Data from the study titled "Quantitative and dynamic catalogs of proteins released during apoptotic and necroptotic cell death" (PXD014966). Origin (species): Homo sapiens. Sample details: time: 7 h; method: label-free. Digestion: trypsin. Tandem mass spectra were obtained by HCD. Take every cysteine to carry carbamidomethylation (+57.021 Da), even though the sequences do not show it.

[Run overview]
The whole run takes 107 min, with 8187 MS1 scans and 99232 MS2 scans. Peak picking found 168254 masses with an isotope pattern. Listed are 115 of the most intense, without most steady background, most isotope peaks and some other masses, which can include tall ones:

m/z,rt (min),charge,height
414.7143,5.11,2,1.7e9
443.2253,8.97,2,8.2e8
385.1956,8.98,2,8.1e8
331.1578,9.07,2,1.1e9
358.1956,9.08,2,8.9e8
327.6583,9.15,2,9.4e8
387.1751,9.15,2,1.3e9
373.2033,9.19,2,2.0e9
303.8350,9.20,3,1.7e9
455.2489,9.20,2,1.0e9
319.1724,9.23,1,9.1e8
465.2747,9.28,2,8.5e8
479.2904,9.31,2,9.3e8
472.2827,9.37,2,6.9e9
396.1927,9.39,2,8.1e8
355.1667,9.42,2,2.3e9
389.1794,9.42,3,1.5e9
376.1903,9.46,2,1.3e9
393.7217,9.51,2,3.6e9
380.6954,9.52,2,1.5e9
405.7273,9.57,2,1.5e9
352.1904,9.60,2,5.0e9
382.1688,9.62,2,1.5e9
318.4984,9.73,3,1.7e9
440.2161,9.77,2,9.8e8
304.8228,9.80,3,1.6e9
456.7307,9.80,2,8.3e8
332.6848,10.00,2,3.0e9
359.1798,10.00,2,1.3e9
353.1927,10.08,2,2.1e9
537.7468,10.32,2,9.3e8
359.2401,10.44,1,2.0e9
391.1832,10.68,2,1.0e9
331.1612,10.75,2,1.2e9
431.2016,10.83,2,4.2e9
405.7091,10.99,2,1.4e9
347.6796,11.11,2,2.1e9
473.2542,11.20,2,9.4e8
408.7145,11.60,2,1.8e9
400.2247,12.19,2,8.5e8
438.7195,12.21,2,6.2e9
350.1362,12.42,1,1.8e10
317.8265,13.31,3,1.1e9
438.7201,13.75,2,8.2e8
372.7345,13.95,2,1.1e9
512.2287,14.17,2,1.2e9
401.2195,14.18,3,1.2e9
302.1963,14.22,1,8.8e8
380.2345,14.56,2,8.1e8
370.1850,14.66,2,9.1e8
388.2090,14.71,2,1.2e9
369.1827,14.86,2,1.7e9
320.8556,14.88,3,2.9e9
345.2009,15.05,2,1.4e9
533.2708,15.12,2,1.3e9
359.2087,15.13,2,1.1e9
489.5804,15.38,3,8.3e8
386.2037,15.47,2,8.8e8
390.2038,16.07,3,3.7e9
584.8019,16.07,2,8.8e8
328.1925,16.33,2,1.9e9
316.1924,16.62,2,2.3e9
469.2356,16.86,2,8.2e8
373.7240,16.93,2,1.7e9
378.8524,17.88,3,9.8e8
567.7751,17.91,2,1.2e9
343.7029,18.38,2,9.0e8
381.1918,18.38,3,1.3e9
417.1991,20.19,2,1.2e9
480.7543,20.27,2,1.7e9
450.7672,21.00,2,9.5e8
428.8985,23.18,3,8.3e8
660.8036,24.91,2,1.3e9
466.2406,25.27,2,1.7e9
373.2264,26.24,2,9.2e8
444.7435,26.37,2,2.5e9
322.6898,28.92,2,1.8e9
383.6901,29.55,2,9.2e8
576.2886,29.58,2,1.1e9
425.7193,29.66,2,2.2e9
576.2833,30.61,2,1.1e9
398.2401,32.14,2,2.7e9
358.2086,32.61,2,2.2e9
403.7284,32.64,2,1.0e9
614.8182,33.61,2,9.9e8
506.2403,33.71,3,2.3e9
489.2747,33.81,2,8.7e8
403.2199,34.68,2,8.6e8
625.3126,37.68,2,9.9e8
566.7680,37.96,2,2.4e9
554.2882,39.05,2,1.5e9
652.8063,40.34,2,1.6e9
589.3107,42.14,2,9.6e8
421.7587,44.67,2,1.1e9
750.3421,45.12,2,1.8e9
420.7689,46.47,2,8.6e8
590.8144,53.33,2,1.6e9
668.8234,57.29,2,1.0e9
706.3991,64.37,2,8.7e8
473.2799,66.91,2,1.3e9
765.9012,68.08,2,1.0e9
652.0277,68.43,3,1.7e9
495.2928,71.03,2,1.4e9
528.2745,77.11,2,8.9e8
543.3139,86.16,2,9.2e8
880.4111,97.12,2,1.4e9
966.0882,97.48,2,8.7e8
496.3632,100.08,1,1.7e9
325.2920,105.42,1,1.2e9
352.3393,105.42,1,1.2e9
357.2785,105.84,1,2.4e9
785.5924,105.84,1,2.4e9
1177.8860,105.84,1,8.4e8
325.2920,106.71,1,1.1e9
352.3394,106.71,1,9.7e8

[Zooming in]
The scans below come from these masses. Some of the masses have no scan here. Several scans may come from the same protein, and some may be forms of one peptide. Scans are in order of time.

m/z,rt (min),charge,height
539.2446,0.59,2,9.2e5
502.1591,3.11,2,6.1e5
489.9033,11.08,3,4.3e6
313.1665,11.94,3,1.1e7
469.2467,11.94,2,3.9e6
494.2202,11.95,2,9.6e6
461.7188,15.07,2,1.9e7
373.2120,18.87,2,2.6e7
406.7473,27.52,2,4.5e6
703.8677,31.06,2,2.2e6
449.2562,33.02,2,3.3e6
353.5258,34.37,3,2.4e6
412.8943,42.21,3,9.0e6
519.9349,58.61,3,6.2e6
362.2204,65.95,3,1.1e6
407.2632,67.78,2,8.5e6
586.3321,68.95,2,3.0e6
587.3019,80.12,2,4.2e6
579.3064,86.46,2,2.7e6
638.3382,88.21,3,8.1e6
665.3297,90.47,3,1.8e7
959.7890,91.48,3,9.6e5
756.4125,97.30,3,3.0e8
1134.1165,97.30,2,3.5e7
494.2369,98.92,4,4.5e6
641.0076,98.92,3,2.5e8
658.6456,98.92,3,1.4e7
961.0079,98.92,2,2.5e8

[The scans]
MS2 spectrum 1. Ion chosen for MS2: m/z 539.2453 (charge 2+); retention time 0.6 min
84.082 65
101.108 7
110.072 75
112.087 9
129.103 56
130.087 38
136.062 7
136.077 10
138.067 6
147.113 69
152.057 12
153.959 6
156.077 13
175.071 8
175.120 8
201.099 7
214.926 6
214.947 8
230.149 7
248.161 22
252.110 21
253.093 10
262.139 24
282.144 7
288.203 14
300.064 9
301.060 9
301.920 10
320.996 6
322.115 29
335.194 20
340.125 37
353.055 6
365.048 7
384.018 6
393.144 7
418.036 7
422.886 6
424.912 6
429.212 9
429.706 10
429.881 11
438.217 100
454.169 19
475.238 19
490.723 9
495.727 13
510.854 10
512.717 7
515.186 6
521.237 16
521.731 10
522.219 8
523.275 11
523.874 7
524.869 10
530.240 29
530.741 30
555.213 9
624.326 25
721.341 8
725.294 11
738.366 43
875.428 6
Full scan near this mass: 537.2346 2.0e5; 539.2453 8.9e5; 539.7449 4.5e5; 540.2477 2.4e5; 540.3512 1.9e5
Sequence: SDHNTSTSTK, probability 99%
Source protein: MYND-type zinc finger-containing chromatin reader ZMYND8 (ZMYND8, Q9ULU4)
Peak assignments:
84.082,immonium K-NH3
101.108,immonium K
110.072,immonium H
129.103,y1-H2O
130.087,y1-NH3
147.113,y1
175.071,a2
230.149,y2-H2O
248.161,y2
252.110,internal HN
253.093,internal DH
262.139,y5 2+
322.115,b3-H2O
335.194,y3
340.125,b3
429.212,y8-H2O 2+
429.706,y8-NH3 2+
438.217,y8 2+
454.169,b4
495.727,y9 2+
523.275,y5
530.240,precursor-H2O 2+
530.741,precursor-H2O 2+ M+1
555.213,b5
624.326,y6
721.341,y7-NH3
725.294,b7-H2O
738.366,y7
875.428,y8

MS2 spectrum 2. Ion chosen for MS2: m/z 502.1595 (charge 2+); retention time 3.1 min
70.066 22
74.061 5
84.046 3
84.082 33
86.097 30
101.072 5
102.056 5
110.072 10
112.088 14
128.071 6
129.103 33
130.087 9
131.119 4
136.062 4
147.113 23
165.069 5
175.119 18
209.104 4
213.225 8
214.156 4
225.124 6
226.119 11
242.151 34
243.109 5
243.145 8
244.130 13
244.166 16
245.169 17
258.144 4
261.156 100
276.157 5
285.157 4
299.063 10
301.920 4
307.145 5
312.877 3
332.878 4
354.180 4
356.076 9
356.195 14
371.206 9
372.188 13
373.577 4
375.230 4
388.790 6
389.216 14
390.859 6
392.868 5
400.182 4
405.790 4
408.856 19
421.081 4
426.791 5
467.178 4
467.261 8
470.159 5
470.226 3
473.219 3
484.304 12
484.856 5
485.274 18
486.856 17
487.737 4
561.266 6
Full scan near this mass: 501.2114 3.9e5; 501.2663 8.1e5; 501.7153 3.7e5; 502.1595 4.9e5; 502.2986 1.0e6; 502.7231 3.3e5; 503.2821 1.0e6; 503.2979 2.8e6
Sequence: M(+15.99)CDNCCK, probability 90%
Source protein: ATP-dependent DNA helicase Q1 (RECQL, P46063)
Peak assignments:
84.082,immonium K-NH3
129.103,y1-H2O
130.087,y1-NH3
147.113,y1
307.145,y2
467.178,y3
470.159,precursor-CH4SO 2+

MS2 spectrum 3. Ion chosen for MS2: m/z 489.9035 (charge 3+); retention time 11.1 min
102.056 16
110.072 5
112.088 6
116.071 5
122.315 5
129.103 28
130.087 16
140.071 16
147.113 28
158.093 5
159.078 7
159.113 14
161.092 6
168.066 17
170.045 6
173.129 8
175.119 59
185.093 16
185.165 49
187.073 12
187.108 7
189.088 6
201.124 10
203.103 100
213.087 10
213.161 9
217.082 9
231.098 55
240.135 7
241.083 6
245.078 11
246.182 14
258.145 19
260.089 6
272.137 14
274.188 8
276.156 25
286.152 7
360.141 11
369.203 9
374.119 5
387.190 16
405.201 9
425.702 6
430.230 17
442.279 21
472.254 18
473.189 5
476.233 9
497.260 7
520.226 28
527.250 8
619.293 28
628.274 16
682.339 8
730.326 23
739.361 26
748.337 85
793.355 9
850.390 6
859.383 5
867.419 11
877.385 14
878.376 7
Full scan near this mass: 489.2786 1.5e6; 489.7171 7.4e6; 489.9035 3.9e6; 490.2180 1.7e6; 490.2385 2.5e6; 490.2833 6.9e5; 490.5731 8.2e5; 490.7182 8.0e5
Sequence: VISDGEQGGQQGHR, probability 99%
Source protein: Solute carrier family 38 member 10 (SLC38A10, Q9HBR0)
Peak assignments:
102.056,immonium E
110.072,immonium H
112.088,immonium R-NH3
158.093,y1-NH3
175.119,y1
185.165,a2
213.161,b2
260.089,internal SDG
369.203,y3
425.702,y8-NH3 2+
497.260,y4
527.250,y10 2+
628.274,y12 2+
682.339,y6
739.361,y7
850.390,y8-NH3
867.419,y8
Looks chimeric with: TEEVDEEK/2 at m/z 489.72, with y1 147.113, b2 231.098, y2 276.156, b3 360.141, y3 405.201, y4 520.226, y5 619.293, y6 748.337, y7 877.385

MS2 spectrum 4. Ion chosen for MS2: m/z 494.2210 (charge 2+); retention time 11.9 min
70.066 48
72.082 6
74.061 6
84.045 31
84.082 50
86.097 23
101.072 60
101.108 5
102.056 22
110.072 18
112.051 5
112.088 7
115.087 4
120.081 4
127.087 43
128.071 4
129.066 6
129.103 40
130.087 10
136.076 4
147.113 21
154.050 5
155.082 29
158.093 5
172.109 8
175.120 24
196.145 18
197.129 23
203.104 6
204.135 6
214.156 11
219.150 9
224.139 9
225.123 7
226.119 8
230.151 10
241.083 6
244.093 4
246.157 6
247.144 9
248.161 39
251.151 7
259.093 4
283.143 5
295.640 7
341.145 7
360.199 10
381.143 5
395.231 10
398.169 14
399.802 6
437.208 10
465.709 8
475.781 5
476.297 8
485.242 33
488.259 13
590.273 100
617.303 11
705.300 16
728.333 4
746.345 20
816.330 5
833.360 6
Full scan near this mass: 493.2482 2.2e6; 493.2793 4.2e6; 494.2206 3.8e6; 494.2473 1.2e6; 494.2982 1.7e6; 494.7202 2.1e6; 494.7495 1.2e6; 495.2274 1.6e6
Sequence: GPQDPSACR, probability 99%
Source protein: Pseudouridylate synthase 1 homolog (PUS1, Q9Y606)
Peak assignments:
70.066,immonium P
84.045,immonium Q-NH3
101.072,immonium Q
112.088,immonium R-NH3
127.087,a2
155.082,b2
158.093,y1-NH3
175.120,y1
283.143,b3
295.640,y5 2+
341.145,internal PQD
381.143,b4-NH3
398.169,b4
465.709,y8 2+
590.273,y5
705.300,y6
816.330,y7-NH3
833.360,y7
Looks chimeric with: QLEEQNAR/2 at m/z 494.25, with y2 246.157, y3 360.199, y4 488.259, y5 617.303, y6 746.345

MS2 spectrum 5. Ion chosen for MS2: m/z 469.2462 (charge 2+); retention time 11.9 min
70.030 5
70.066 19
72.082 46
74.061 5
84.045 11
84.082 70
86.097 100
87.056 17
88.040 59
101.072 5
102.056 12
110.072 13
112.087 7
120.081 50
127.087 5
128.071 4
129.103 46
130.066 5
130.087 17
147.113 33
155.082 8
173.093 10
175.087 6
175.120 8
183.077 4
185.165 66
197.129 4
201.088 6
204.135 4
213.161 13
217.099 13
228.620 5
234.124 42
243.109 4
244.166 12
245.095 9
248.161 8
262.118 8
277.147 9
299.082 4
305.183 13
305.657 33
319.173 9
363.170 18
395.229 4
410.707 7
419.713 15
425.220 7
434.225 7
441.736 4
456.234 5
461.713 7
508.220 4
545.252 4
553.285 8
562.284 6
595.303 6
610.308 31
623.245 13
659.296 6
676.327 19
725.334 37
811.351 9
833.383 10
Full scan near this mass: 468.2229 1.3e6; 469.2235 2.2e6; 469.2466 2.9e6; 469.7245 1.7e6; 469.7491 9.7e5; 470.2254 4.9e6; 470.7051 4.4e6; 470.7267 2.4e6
Sequence: VIDGPHSGR, probability 99%
Source protein: Transcription elongation factor SPT5 (SUPT5H, O00267)
Peak assignments:
70.066,immonium P
72.082,immonium V
86.097,immonium L/I
88.040,immonium D
110.072,immonium H
112.087,immonium R-NH3
127.087,internal GP-CO
155.082,internal GP
175.120,y1
185.165,a2
213.161,b2
228.620,y4 2+
277.147,y5 2+
305.657,y6 2+
319.173,y3
363.170,y7 2+
410.707,y8-H2O 2+
419.713,y8 2+
456.234,y4
553.285,y5
610.308,y6
725.334,y7
Looks chimeric with: NFNQEGTK/2 at m/z 469.22, with y1 147.113, y2 248.161, b2 262.118, y3 305.183, y4 434.225, y5 562.284, y6 676.327

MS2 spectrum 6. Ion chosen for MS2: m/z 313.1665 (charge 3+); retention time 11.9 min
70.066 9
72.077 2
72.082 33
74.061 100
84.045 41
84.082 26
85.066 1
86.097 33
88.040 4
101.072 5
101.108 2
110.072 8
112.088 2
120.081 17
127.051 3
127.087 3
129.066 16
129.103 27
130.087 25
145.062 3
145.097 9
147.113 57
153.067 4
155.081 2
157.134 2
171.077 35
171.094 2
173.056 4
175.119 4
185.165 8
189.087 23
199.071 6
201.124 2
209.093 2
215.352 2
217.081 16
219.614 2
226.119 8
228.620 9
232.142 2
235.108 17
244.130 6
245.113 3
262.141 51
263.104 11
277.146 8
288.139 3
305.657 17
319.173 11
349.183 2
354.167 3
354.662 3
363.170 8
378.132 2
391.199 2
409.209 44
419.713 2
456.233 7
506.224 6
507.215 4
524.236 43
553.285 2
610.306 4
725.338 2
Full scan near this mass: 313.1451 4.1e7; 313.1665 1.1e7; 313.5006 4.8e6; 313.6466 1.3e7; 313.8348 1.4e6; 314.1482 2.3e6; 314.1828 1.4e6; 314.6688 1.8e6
Same neutral mass as scan 5, at another charge and at about the same time. The peaks in common include scan 5's y4 2+, y5, y5 2+, y6, y6 2+, y7, y7 2+ and y8 2+.
Sequence: VIDGPHSGR, probability 99%
Source protein: Transcription elongation factor SPT5 (SUPT5H, O00267)
Peak assignments:
70.066,immonium P
72.082,immonium V
86.097,immonium L/I
88.040,immonium D
110.072,immonium H
112.088,immonium R-NH3
175.119,y1
185.165,a2
219.614,y4-H2O 2+
228.620,y4 2+
232.142,y2
277.146,y5 2+
305.657,y6 2+
319.173,y3
354.167,y7-H2O 2+
363.170,y7 2+
419.713,y8 2+
456.233,y4
553.285,y5
610.306,y6
725.338,y7

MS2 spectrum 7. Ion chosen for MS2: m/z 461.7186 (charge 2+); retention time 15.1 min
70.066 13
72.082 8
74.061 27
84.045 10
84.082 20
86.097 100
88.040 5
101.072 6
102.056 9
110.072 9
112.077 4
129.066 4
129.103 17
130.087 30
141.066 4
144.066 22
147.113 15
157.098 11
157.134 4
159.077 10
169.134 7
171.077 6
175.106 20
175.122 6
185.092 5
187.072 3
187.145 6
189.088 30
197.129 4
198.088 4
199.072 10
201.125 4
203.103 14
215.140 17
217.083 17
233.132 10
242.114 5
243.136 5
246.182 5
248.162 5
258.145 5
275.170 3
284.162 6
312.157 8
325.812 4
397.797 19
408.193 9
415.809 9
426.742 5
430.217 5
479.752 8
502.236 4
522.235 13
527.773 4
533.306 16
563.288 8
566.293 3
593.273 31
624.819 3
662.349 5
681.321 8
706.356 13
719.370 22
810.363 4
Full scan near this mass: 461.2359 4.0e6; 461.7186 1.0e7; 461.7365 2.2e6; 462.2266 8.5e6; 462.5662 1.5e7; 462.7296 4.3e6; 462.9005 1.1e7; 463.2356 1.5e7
Sequence: DTLANCTK, probability 99%
Source protein: Rho guanine nucleotide exchange factor 2 (ARHGEF2, Q92974)
Peak assignments:
74.061,immonium T
84.082,immonium K-NH3
86.097,immonium L/I
88.040,a1
129.103,y1-H2O
130.087,y1-NH3
147.113,y1
189.088,a2
199.072,b2-H2O
217.083,b2
248.162,y2
312.157,b3-H2O
408.193,y3
522.235,y4
593.273,y5
706.356,y6

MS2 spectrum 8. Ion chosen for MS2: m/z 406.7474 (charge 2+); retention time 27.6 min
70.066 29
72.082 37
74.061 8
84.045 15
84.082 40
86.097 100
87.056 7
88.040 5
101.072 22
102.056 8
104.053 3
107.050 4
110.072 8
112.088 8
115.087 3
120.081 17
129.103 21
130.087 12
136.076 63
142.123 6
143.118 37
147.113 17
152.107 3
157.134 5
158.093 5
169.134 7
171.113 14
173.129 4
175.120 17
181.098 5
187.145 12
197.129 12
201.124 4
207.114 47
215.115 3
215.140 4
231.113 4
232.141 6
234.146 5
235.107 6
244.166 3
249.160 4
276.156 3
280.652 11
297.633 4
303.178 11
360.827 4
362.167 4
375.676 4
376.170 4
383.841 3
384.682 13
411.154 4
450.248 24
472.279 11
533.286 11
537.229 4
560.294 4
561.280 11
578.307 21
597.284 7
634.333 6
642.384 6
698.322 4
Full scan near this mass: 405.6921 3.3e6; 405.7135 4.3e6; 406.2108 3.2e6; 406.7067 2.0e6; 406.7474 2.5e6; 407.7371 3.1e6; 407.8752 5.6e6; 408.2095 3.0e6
Sequence: AVVAPVEK, probability 45%; or other, probability 55%
Source protein: Serine/threonine-protein phosphatase 4 regulatory subunit 3B (PPP4R3B, Q5MIZ7) (or a close relative), if the peptide is right
Peak assignments:
70.066,immonium P
72.082,immonium V
84.045,immonium E-H2O
84.082,immonium K-NH3
102.056,immonium E
129.103,y1-H2O
130.087,y1-NH3
143.118,a2
147.113,y1
171.113,b2
276.156,y2
472.279,y4
642.384,y6

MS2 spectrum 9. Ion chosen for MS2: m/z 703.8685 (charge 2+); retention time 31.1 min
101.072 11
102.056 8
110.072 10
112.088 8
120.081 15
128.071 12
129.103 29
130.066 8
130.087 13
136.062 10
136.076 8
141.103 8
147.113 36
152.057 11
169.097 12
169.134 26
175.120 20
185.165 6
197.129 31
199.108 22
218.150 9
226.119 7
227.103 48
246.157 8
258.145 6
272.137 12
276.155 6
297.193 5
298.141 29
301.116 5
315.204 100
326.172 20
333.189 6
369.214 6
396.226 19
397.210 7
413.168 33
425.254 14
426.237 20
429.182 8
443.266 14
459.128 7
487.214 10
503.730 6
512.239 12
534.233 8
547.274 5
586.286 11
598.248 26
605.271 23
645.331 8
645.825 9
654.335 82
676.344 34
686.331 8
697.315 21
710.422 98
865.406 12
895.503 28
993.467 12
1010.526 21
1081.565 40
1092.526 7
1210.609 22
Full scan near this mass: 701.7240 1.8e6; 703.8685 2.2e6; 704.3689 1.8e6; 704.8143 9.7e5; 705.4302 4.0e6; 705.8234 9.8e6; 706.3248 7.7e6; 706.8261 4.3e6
Sequence: VPEADGQPAVQPAK, probability 99%
Source protein: Solute carrier family 38 member 10 (SLC38A10, Q9HBR0)
Peak assignments:
101.072,immonium Q
102.056,immonium E
129.103,y1-H2O
130.087,y1-NH3
141.103,internal PA-CO
147.113,y1
169.097,internal PA
169.134,a2
197.129,b2
199.108,internal PE-CO
218.150,y2
226.119,internal QP
227.103,internal PE
297.193,y3-H2O
298.141,internal PEA
301.116,internal DGQ
315.204,y3
326.172,b3
369.214,a4
396.226,internal QPAV
397.210,b4
413.168,internal PEAD
425.254,y4-H2O
426.237,y4-NH3
443.266,y4
512.239,b5
598.248,internal PEADGQ
645.331,y13-H2O 2+
645.825,y13-NH3 2+
654.335,y13 2+
697.315,b7
710.422,y7
865.406,b9
895.503,y9
1010.526,y10
1081.565,y11
1092.526,b11
1210.609,y12

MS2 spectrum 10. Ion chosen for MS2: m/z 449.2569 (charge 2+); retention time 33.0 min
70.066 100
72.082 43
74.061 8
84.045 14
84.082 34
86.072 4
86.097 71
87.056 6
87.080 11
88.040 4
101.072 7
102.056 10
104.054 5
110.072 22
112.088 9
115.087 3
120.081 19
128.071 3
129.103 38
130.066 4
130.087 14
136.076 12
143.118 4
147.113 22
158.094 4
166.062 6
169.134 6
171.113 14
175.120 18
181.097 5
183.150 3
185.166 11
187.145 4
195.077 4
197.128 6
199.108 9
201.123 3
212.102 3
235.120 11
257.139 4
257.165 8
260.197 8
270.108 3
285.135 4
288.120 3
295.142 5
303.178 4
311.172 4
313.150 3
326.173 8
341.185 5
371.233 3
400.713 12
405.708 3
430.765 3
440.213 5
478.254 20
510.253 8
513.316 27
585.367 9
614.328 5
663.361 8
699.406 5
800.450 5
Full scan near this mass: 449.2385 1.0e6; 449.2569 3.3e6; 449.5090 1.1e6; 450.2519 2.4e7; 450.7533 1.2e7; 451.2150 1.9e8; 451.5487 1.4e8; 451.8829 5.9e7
Sequence: PTNPVEIK, probability 75%; or other, probability 25%
Source protein: MYND-type zinc finger-containing chromatin reader ZMYND8 (ZMYND8, Q9ULU4), if the peptide is right
Peak assignments:
70.066,immonium P
72.082,immonium V
74.061,immonium T
84.045,immonium E-H2O
84.082,immonium K-NH3
86.097,immonium L/I
87.056,immonium N
102.056,immonium E
129.103,y1-H2O
130.087,y1-NH3
147.113,y1
169.134,internal PV-CO
171.113,a2
181.097,b2-H2O
197.128,internal PV
199.108,b2
212.102,internal NP
260.197,y2
295.142,b3-H2O
311.172,internal NPV
313.150,b3
326.173,internal PVE
371.233,y3-H2O
440.213,internal NPVE
585.367,y5
699.406,y6
800.450,y7

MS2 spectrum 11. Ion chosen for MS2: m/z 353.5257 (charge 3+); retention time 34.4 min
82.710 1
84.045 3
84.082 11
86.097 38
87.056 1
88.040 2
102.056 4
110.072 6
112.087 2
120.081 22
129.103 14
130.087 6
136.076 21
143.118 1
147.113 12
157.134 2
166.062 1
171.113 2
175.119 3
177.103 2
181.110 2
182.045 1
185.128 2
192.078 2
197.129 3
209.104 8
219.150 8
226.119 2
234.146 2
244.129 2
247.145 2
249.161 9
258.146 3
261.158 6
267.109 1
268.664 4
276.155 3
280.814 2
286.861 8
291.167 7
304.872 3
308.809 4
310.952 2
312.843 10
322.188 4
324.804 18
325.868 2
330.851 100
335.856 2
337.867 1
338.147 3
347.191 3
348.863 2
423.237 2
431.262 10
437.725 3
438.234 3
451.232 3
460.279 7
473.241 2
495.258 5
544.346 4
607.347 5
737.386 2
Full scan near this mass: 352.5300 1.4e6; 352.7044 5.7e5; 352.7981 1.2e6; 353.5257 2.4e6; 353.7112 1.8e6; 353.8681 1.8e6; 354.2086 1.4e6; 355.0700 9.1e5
Sequence: LAHEIGFGSK, probability 99%
Source protein: Parkinson disease protein 7 (PARK7, Q99497)
Peak assignments:
84.045,immonium E-H2O
84.082,immonium K-NH3
86.097,immonium L/I
102.056,immonium E
110.072,immonium H
120.081,immonium F
129.103,y1-H2O
130.087,y1-NH3
147.113,y1
157.134,a2
185.128,b2
226.119,b4 2+
234.146,y2
291.167,y3
322.188,b3
338.147,internal AHE
423.237,a4
437.725,y8 2+
438.234,y4
451.232,b4
473.241,y9 2+
495.258,y5
737.386,y7

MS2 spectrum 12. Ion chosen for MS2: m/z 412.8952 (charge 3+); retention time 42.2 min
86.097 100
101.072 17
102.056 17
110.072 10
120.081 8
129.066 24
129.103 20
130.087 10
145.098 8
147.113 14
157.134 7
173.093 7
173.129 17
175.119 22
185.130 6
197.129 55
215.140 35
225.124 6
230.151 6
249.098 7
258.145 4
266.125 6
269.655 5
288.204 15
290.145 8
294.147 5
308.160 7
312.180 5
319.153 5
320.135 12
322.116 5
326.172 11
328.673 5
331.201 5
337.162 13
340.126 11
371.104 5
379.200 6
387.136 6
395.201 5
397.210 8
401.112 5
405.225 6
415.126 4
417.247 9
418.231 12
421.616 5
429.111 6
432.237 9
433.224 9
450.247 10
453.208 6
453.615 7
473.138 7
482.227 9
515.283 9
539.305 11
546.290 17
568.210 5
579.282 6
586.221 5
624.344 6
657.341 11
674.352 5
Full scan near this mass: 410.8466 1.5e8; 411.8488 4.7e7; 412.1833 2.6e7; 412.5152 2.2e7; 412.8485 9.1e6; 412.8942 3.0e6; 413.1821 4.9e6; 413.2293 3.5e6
Sequence: QHALLQEELR, probability 99%
Source protein: Rho guanine nucleotide exchange factor 2 (ARHGEF2, Q92974)
Peak assignments:
86.097,immonium L/I
101.072,a1
102.056,immonium E
110.072,immonium H
175.119,y1
249.098,b2-NH3
266.125,b2
288.204,y2
319.153,b3-H2O
320.135,b3-NH3
328.673,y5-H2O 2+
337.162,b3
417.247,y3
432.237,b4-H2O
433.224,b4-NH3
450.247,b4
546.290,y4
674.352,y5

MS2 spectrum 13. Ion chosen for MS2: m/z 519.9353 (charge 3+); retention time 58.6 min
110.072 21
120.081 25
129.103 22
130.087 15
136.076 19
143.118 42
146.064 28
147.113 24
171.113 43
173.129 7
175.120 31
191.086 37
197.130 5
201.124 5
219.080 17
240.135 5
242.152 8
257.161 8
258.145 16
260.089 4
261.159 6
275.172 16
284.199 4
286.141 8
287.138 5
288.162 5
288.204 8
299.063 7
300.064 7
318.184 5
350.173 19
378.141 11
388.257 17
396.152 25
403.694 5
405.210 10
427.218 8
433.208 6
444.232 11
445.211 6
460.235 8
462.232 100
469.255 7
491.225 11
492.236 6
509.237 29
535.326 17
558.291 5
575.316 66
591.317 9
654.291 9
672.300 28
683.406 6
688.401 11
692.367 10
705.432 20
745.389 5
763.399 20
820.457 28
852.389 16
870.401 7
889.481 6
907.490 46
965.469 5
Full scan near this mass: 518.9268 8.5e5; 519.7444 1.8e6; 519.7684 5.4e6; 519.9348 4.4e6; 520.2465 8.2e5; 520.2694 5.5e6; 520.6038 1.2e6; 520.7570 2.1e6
Sequence: EEHIYPTIIGTER, probability 99%
Source protein: Pseudouridylate synthase 1 homolog (PUS1, Q9Y606)
Peak assignments:
110.072,immonium H
136.076,immonium Y
143.118,internal IG-CO
171.113,internal IG
175.120,y1
284.199,internal IIG
287.138,y2-NH3
288.162,y5 2+
378.141,b3-H2O
396.152,b3
405.210,y3
462.232,y4
491.225,b4-H2O
509.237,b4
558.291,y5-NH3
575.316,y5
654.291,b5-H2O
672.300,b5
688.401,y6
852.389,b7-H2O
870.401,b7
965.469,b8-H2O
Looks chimeric with: MSDGLFLQK/2 at m/z 519.77, with y1 147.113, b2 219.080, y2 275.172, y3 388.257, y4 535.326, y6 705.432, y7 820.457, y8 907.490

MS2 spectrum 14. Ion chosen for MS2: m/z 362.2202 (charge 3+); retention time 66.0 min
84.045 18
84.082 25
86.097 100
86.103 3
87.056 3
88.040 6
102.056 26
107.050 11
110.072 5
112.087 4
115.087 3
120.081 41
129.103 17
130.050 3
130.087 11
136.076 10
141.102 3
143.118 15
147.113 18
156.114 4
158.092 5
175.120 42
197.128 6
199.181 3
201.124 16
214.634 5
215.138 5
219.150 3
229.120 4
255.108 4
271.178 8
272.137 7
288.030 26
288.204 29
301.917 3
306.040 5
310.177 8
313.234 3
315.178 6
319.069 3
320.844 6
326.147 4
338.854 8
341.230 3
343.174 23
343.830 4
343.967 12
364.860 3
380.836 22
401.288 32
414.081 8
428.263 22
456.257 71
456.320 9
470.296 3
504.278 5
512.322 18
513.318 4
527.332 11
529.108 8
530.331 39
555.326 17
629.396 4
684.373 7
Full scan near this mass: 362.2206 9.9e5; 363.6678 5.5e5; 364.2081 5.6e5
Sequence: DRALVELLR, probability 99%
Source protein: Rho guanine nucleotide exchange factor 2 (ARHGEF2, Q92974)
Peak assignments:
84.045,immonium E-H2O
86.097,immonium L/I
88.040,a1
102.056,immonium E
112.087,immonium R-NH3
158.092,y1-NH3
175.120,y1
201.124,internal VE-CO
229.120,internal VE
255.108,b2-NH3
271.178,y2-NH3
272.137,b2
288.204,y2
315.178,a3
326.147,b3-NH3
341.230,internal RAL
343.174,b3
401.288,y3
428.263,a4
456.257,b4
512.322,y4-H2O
527.332,a5
530.331,y4
555.326,b5
629.396,y5
684.373,b6

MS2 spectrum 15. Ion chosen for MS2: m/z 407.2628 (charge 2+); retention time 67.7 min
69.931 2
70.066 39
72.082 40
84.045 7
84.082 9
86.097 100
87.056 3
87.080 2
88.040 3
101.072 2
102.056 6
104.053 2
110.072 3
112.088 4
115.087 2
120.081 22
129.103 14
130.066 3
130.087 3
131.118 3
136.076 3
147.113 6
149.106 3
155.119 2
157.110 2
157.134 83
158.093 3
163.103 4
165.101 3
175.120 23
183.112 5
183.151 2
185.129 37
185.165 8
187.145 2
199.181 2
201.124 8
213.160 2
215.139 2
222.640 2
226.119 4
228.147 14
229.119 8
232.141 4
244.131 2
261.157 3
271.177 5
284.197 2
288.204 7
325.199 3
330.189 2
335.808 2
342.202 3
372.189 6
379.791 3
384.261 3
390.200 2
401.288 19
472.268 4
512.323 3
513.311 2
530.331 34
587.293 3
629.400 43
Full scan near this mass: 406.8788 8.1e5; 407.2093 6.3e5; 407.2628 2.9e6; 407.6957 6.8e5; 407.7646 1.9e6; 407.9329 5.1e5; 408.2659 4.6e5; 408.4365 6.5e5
Against scan 14, the neutral mass is about 271.13 Da lighter. Shared peaks include that scan's y1, y2, y3, y4 and y5. Shifted by that mass: that scan's b4 to 185.129 (b2 here), b5 to 284.197 (b3 here).
Sequence: ALVELLR, probability 95%
Source protein: Rho guanine nucleotide exchange factor 2 (ARHGEF2, Q92974)
Peak assignments:
72.082,immonium V
84.045,immonium E-H2O
86.097,immonium L/I
102.056,immonium E
112.088,immonium R-NH3
157.110,y1-H2O
157.134,a2
158.093,y1-NH3
175.120,y1
185.129,b2
185.165,internal LV-CO
201.124,internal VE-CO
213.160,internal LV
229.119,internal VE
271.177,y2-NH3
284.197,b3
288.204,y2
342.202,internal LVE
384.261,y3-NH3
401.288,y3
512.323,y4-H2O
530.331,y4
629.400,y5

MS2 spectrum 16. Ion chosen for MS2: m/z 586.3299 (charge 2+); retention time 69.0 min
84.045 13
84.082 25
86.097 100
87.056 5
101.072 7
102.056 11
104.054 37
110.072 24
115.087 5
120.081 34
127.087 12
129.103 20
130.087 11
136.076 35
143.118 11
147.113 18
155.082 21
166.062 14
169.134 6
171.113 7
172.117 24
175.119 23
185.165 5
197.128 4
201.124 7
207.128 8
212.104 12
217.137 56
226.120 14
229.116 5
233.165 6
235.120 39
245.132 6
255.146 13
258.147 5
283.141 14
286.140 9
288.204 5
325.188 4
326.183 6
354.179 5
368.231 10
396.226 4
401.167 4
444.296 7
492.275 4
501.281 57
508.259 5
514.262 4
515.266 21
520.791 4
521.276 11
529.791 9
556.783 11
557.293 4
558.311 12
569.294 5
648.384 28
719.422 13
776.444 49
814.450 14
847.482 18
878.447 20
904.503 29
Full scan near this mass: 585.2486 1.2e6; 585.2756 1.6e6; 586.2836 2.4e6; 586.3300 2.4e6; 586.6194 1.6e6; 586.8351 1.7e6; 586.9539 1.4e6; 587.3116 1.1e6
Sequence: LGPGAGAGFGVLR, probability 90%
Source protein: PHD finger protein 23 (PHF23, Q9BUL5)
Peak assignments:
86.097,immonium L/I
120.081,immonium F
143.118,a2
171.113,b2
175.119,y1
212.104,internal GPG
226.120,internal PGA
283.141,internal GPGA
288.204,y2
325.188,b4
354.179,internal PGAGA
368.231,a5
396.226,b5
444.296,y4
501.281,y11 2+
521.276,y12-NH3 2+
529.791,y12 2+
648.384,y6
719.422,y7
776.444,y8
847.482,y9
904.503,y10

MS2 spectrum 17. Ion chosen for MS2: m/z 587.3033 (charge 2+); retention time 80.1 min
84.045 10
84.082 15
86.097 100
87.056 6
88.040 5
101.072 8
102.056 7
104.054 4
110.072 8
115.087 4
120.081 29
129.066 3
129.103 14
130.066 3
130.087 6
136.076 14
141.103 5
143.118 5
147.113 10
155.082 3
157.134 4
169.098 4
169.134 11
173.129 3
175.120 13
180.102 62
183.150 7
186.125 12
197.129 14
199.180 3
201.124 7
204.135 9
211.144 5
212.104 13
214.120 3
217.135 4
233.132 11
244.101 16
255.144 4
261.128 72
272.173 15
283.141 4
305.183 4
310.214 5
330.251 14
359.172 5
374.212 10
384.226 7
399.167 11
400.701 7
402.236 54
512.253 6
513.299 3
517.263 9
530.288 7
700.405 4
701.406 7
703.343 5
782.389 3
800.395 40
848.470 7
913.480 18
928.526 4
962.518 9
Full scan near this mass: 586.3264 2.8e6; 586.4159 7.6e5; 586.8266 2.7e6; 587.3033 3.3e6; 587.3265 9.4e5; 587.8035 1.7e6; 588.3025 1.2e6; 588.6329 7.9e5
Sequence: IM(+15.99)LPWDPTGK, probability 99%
Source protein: Small ribosomal subunit protein uS3 (RPS3, P23396)
Peak assignments:
84.082,immonium K-NH3
86.097,immonium L/I
88.040,immonium D
104.054,immonium M
129.103,y1-H2O
130.087,y1-NH3
147.113,y1
183.150,internal LP-CO
186.125,y2-H2O
197.129,b2-CH4SO
204.135,y2
211.144,internal LP
233.132,a2
261.128,b2
305.183,y3
310.214,b3-CH4SO
374.212,b3
384.226,y4-H2O
399.167,internal PWD
400.701,y7 2+
402.236,y4
512.253,internal LPWD
517.263,y5
703.343,y6
782.389,y7-H2O
800.395,y7
913.480,y8

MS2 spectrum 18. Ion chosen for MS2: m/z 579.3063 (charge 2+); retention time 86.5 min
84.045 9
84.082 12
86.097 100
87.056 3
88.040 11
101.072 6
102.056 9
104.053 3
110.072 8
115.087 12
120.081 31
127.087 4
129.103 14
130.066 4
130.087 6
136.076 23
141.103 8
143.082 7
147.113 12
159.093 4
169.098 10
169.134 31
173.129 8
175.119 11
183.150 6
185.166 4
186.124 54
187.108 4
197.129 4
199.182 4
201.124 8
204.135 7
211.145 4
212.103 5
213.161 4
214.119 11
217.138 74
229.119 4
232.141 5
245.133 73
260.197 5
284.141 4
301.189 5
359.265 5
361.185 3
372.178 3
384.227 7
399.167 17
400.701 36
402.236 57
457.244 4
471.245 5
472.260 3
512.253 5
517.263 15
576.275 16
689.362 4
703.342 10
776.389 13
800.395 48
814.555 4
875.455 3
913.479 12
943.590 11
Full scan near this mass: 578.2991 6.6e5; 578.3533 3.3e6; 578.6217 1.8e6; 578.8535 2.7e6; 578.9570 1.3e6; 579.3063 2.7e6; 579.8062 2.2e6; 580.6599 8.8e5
Against scan 17, the neutral mass is about 15.99 Da lighter. Shared peaks include scan 17's y1, y2, y4, y5, y6, y7, y7 2+ and y8. Shifted by that mass: scan 17's b2 to 245.133.
Sequence: IMLPWDPTGK, probability 99%
Source protein: Small ribosomal subunit protein uS3 (RPS3, P23396)
Peak assignments:
84.082,immonium K-NH3
86.097,immonium L/I
88.040,immonium D
104.053,immonium M
129.103,y1-H2O
130.087,y1-NH3
147.113,y1
159.093,immonium W
183.150,internal LP-CO
186.124,y2-H2O
187.108,y2-NH3
204.135,y2
211.145,internal LP
217.138,a2
245.133,b2
284.141,internal PW
384.227,y4-H2O
399.167,internal PWD
400.701,y7 2+
402.236,y4
457.244,y8 2+
512.253,internal LPWD
517.263,y5
703.342,y6
800.395,y7
913.479,y8
Looks chimeric with: AASAFFTYVSLSQEGR/3 at m/z 578.62, with b2 143.082, y1 175.119, y2 232.141, y3 361.185, y5 576.275, y6 689.362, y7 776.389, y8 875.455

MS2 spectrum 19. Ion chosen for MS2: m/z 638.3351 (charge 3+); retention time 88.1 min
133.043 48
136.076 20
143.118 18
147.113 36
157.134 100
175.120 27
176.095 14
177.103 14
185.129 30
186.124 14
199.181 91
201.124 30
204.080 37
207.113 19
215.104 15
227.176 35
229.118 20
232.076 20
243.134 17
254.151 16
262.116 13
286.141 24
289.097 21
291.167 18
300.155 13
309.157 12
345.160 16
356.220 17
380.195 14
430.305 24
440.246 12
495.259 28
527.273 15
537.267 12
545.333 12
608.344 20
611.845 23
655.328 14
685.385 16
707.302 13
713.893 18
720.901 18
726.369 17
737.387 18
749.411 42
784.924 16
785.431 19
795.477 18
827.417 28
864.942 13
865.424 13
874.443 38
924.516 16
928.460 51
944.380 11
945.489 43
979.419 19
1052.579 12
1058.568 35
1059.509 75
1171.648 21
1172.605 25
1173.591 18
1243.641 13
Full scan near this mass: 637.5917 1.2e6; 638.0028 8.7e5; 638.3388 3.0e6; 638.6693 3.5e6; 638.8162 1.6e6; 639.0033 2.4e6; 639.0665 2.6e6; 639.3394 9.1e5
Relative to scan 11, this peptide measures about 854.43 Da heavier. The peaks in common include that scan's y1, y3, y5 and y7. Shifted by that mass, divided by the ion's charge: that scan's y8 2+ to 864.942 (y17 2+ here).
Sequence: AICAGPTALLAHEIGFGSK, probability 99%
Source protein: Parkinson disease protein 7 (PARK7, Q99497)
Peak assignments:
133.043,immonium C(cam)
147.113,y1
157.134,a2
185.129,b2
289.097,internal CAG
291.167,y3
300.155,internal EIG
345.160,b3
380.195,internal HEI
495.259,y5
608.344,y6
720.901,y14 2+
737.387,y7
749.411,y15 2+
784.924,y16 2+
785.431,y16 2+ M+1
864.942,y17 2+
874.443,y8
928.460,y9-NH3
945.489,y9
1058.568,y10
1171.648,y11

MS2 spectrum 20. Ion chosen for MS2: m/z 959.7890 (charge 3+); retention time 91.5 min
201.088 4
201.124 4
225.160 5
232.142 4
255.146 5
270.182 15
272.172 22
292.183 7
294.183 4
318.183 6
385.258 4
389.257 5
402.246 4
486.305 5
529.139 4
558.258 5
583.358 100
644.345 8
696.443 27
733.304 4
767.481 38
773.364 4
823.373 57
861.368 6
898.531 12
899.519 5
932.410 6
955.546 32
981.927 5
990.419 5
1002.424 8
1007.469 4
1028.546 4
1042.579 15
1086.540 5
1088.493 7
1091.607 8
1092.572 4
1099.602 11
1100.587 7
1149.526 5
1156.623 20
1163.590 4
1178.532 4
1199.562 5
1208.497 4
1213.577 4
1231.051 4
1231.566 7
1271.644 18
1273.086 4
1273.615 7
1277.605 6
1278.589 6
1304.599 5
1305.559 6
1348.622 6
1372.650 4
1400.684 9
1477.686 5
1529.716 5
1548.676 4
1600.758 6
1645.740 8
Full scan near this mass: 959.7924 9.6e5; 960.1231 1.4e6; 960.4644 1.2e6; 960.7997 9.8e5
Sequence: VGLFAEM(+15.99)THFQAEEDGGSGMALPTLPR, probability 99%
Source protein: Rho guanine nucleotide exchange factor 2 (ARHGEF2, Q92974)
Peak assignments:
201.088,internal AE
255.146,y2-NH3
270.182,b3
272.172,y2
292.183,y5 2+
318.183,internal GLF
385.258,y3
486.305,y4
583.358,y5
696.443,y6
767.481,y7
861.368,b15 2+
898.531,y8
955.546,y9
981.927,b19-NH3 2+
990.419,b19 2+
1042.579,y10
1099.602,y11
1149.526,b10
1156.623,y12
1231.051,y23 2+
1271.644,y13
1277.605,b11
1304.599,y24 2+
1348.622,b12
1400.684,y14
1477.686,b13
1529.716,y15
1600.758,y16

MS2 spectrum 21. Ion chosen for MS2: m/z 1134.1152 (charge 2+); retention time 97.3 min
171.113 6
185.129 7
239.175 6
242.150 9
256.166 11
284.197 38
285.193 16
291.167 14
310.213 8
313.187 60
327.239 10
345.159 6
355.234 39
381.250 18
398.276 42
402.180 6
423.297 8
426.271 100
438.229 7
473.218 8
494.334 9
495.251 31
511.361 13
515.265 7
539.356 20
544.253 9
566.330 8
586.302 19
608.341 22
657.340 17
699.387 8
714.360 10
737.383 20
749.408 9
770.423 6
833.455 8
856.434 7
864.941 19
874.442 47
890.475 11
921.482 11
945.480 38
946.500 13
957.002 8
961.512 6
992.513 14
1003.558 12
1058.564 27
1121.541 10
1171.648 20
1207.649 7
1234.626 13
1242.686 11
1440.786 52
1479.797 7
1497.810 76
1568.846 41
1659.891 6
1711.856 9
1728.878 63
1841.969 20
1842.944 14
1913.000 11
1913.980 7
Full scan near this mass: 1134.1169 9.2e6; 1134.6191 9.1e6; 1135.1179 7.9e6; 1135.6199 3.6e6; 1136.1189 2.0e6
Relative to scan 19, the neutral mass is about 354.23 Da heavier. The peaks in common include scan 19's y6, y7, y8, y9, y10, y11, y15 2+ and y17 2+. Shifted by that mass: that scan's b2 to 539.356 (b6 here), b3 to 699.387 (b7 here).
Sequence: GLIAAICAGPTALLAHEIGFGSK, probability 99%
Source protein: Parkinson disease protein 7 (PARK7, Q99497)
Peak assignments:
171.113,b2
185.129,internal IA
256.166,internal IAA
284.197,b3
291.167,y3
327.239,a4
345.159,internal AIC
355.234,b4
398.276,a5
402.180,internal ICAG
426.271,b5
495.251,y5
511.361,a6
539.356,b6
608.341,y6
699.387,b7
737.383,y7
749.408,y15 2+
770.423,b8
856.434,y8-H2O
864.941,y17 2+
874.442,y8
921.482,y18 2+
945.480,y9
957.002,y19 2+
992.513,y20 2+
1058.564,y10
1171.648,y11
1242.686,y12
1440.786,y14
1479.797,y15-H2O
1497.810,y15
1568.846,y16
1659.891,b17
1711.856,y17-NH3
1728.878,y17
1841.969,y18
1913.000,y19

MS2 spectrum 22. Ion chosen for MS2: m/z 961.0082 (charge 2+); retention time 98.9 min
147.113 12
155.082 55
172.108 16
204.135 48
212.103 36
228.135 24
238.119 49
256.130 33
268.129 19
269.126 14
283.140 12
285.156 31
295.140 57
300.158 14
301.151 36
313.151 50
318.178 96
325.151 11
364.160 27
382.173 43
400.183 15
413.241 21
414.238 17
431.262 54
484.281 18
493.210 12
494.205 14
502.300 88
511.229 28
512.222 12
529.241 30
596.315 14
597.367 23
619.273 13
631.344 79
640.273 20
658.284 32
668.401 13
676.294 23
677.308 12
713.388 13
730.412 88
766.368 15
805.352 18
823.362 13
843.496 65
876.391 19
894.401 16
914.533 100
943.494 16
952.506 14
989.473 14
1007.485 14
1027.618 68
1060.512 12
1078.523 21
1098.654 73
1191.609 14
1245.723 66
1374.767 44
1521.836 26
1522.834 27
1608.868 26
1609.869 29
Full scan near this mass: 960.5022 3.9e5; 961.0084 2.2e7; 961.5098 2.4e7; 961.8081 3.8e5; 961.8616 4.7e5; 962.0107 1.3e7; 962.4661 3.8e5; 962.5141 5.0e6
Sequence: GPGTSFEFALAIVEALNGK, probability 99%
Source protein: Parkinson disease protein 7 (PARK7, Q99497)
Peak assignments:
147.113,y1
155.082,b2
204.135,y2
212.103,b3
228.135,internal LN
238.119,internal PGT-H2O
256.130,internal PGT
285.156,a4
295.140,b4-H2O
300.158,internal VEA
301.151,y3-NH3
313.151,b4
318.178,y3
382.173,b5-H2O
400.183,b5
413.241,internal AIVE
414.238,y4-NH3
431.262,y4
502.300,y5
529.241,b6-H2O
619.273,internal PGTSFE
631.344,y6
658.284,b7-H2O
676.294,b7
713.388,y7-NH3
730.412,y7
805.352,b8-H2O
823.362,b8
843.496,y8
876.391,b9-H2O
894.401,b9
914.533,y9
989.473,b10-H2O
1007.485,b10
1027.618,y10
1060.512,b11-H2O
1078.523,b11
1098.654,y11
1191.609,b12
1245.723,y12
1374.767,y13
1521.836,y14
1522.834,y14 M+1
1608.868,y15
1609.869,y15 M+1

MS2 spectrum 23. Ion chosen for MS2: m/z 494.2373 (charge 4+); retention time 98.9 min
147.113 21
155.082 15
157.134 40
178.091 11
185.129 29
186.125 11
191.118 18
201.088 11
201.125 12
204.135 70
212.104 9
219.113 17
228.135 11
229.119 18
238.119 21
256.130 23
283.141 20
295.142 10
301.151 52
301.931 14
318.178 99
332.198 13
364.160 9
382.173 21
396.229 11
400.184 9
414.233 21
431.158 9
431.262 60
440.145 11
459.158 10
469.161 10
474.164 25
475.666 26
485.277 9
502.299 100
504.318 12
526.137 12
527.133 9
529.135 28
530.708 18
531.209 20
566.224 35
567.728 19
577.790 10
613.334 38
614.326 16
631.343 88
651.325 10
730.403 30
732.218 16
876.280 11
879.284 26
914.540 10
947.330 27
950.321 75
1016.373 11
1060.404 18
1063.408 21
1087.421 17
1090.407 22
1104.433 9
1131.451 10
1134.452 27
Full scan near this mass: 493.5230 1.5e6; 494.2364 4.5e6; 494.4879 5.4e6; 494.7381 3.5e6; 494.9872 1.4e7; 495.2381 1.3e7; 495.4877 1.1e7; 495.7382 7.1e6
Compared with scan 22, the neutral mass is about 52.92 Da heavier. Recurring here: scan 22's y1, y2, y3, y4, y5, y6, y7 and y9. Shifted by that mass: scan 22's b8 to 876.280, b10 to 1060.404.
Sequence: GPGTSFEFALAIVEALNGK, carrying an iron(III) ion in place of three protons (+52.911 Da) at an undetermined site, probability 90%
Source protein: Parkinson disease protein 7 (PARK7, Q99497)
Peak assignments:
147.113,y1
155.082,b2
157.134,internal AL-CO
185.129,internal AL
186.125,y2-H2O
191.118,internal FA-CO
201.088,internal EA
201.125,internal VE-CO
204.135,y2
212.104,b3
219.113,internal FA
228.135,internal LN
229.119,internal VE
238.119,internal PGT-H2O
256.130,internal PGT
295.142,b4-H2O
301.151,y3-NH3
318.178,y3
332.198,internal FAL
382.173,b5-H2O
400.184,b5
414.233,y4-NH3
431.262,y4
485.277,y5-NH3
502.299,y5
613.334,y6-H2O
631.343,y6
730.403,y7
876.280,b8
914.540,y9
1060.404,b10

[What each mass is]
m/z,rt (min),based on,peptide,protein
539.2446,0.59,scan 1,SDHNTSTSTK,ZMYND8
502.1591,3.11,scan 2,M(+15.99)CDNCCK,RECQL
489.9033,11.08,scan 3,VISDGEQGGQQGHR,SLC38A10
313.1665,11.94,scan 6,VIDGPHSGR,SUPT5H
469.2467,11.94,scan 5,VIDGPHSGR,SUPT5H
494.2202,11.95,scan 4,GPQDPSACR,PUS1
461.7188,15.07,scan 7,DTLANCTK,ARHGEF2
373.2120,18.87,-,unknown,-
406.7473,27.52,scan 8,AVVAPVEK (only a guess),"PPP4R3B (or a close relative), if the peptide is right"
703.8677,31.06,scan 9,VPEADGQPAVQPAK,SLC38A10
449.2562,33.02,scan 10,PTNPVEIK (uncertain),"ZMYND8, if the peptide is right"
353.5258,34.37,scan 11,LAHEIGFGSK,PARK7
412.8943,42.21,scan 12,QHALLQEELR,ARHGEF2
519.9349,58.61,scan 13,EEHIYPTIIGTER,PUS1
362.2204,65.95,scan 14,DRALVELLR,ARHGEF2
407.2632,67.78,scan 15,ALVELLR,ARHGEF2
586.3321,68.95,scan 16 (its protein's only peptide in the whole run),LGPGAGAGFGVLR,PHF23 (rests on one peptide)
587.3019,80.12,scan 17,IM(+15.99)LPWDPTGK,RPS3
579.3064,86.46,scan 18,IMLPWDPTGK,RPS3
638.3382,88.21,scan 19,AICAGPTALLAHEIGFGSK,PARK7
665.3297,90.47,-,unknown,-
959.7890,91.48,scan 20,VGLFAEM(+15.99)THFQAEEDGGSGMALPTLPR,ARHGEF2
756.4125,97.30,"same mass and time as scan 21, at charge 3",GLIAAICAGPTALLAHEIGFGSK,PARK7
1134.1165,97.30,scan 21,GLIAAICAGPTALLAHEIGFGSK,PARK7
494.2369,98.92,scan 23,"GPGTSFEFALAIVEALNGK plus an iron(III) ion in place of three protons (+52.911 Da), site not determined",PARK7
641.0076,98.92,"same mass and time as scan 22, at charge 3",GPGTSFEFALAIVEALNGK,PARK7
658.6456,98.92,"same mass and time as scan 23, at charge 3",GPGTSFEFALAIVEALNGK with an iron(III) ion in place of three protons (+52.911 Da); the site is not settled,PARK7
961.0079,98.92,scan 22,GPGTSFEFALAIVEALNGK,PARK7

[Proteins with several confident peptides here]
- Scans 3 and 9: 2 peptides of Solute carrier family 38 member 10 (SLC38A10, Q9HBR0). These scans cover residues 580-593 and 963-976 of its 1119 residues.
- Scans 4 and 13: 2 peptides of Pseudouridylate synthase 1 homolog (PUS1, Q9Y606). These scans cover residues 253-261 and 370-382 of its 427 residues.
- Scans 7, 12, 14, 15 and 20: 5 peptides of Rho guanine nucleotide exchange factor 2 (ARHGEF2, Q92974). These scans cover residues 81-88, 601-609, 612-638 and 810-819 of its 986 residues.
- Scans 11, 19, 21, 22 and 23: 4 peptides of Parkinson disease protein 7 (PARK7, Q99497). These scans cover residues 100-122 and 157-175 of its 189 residues.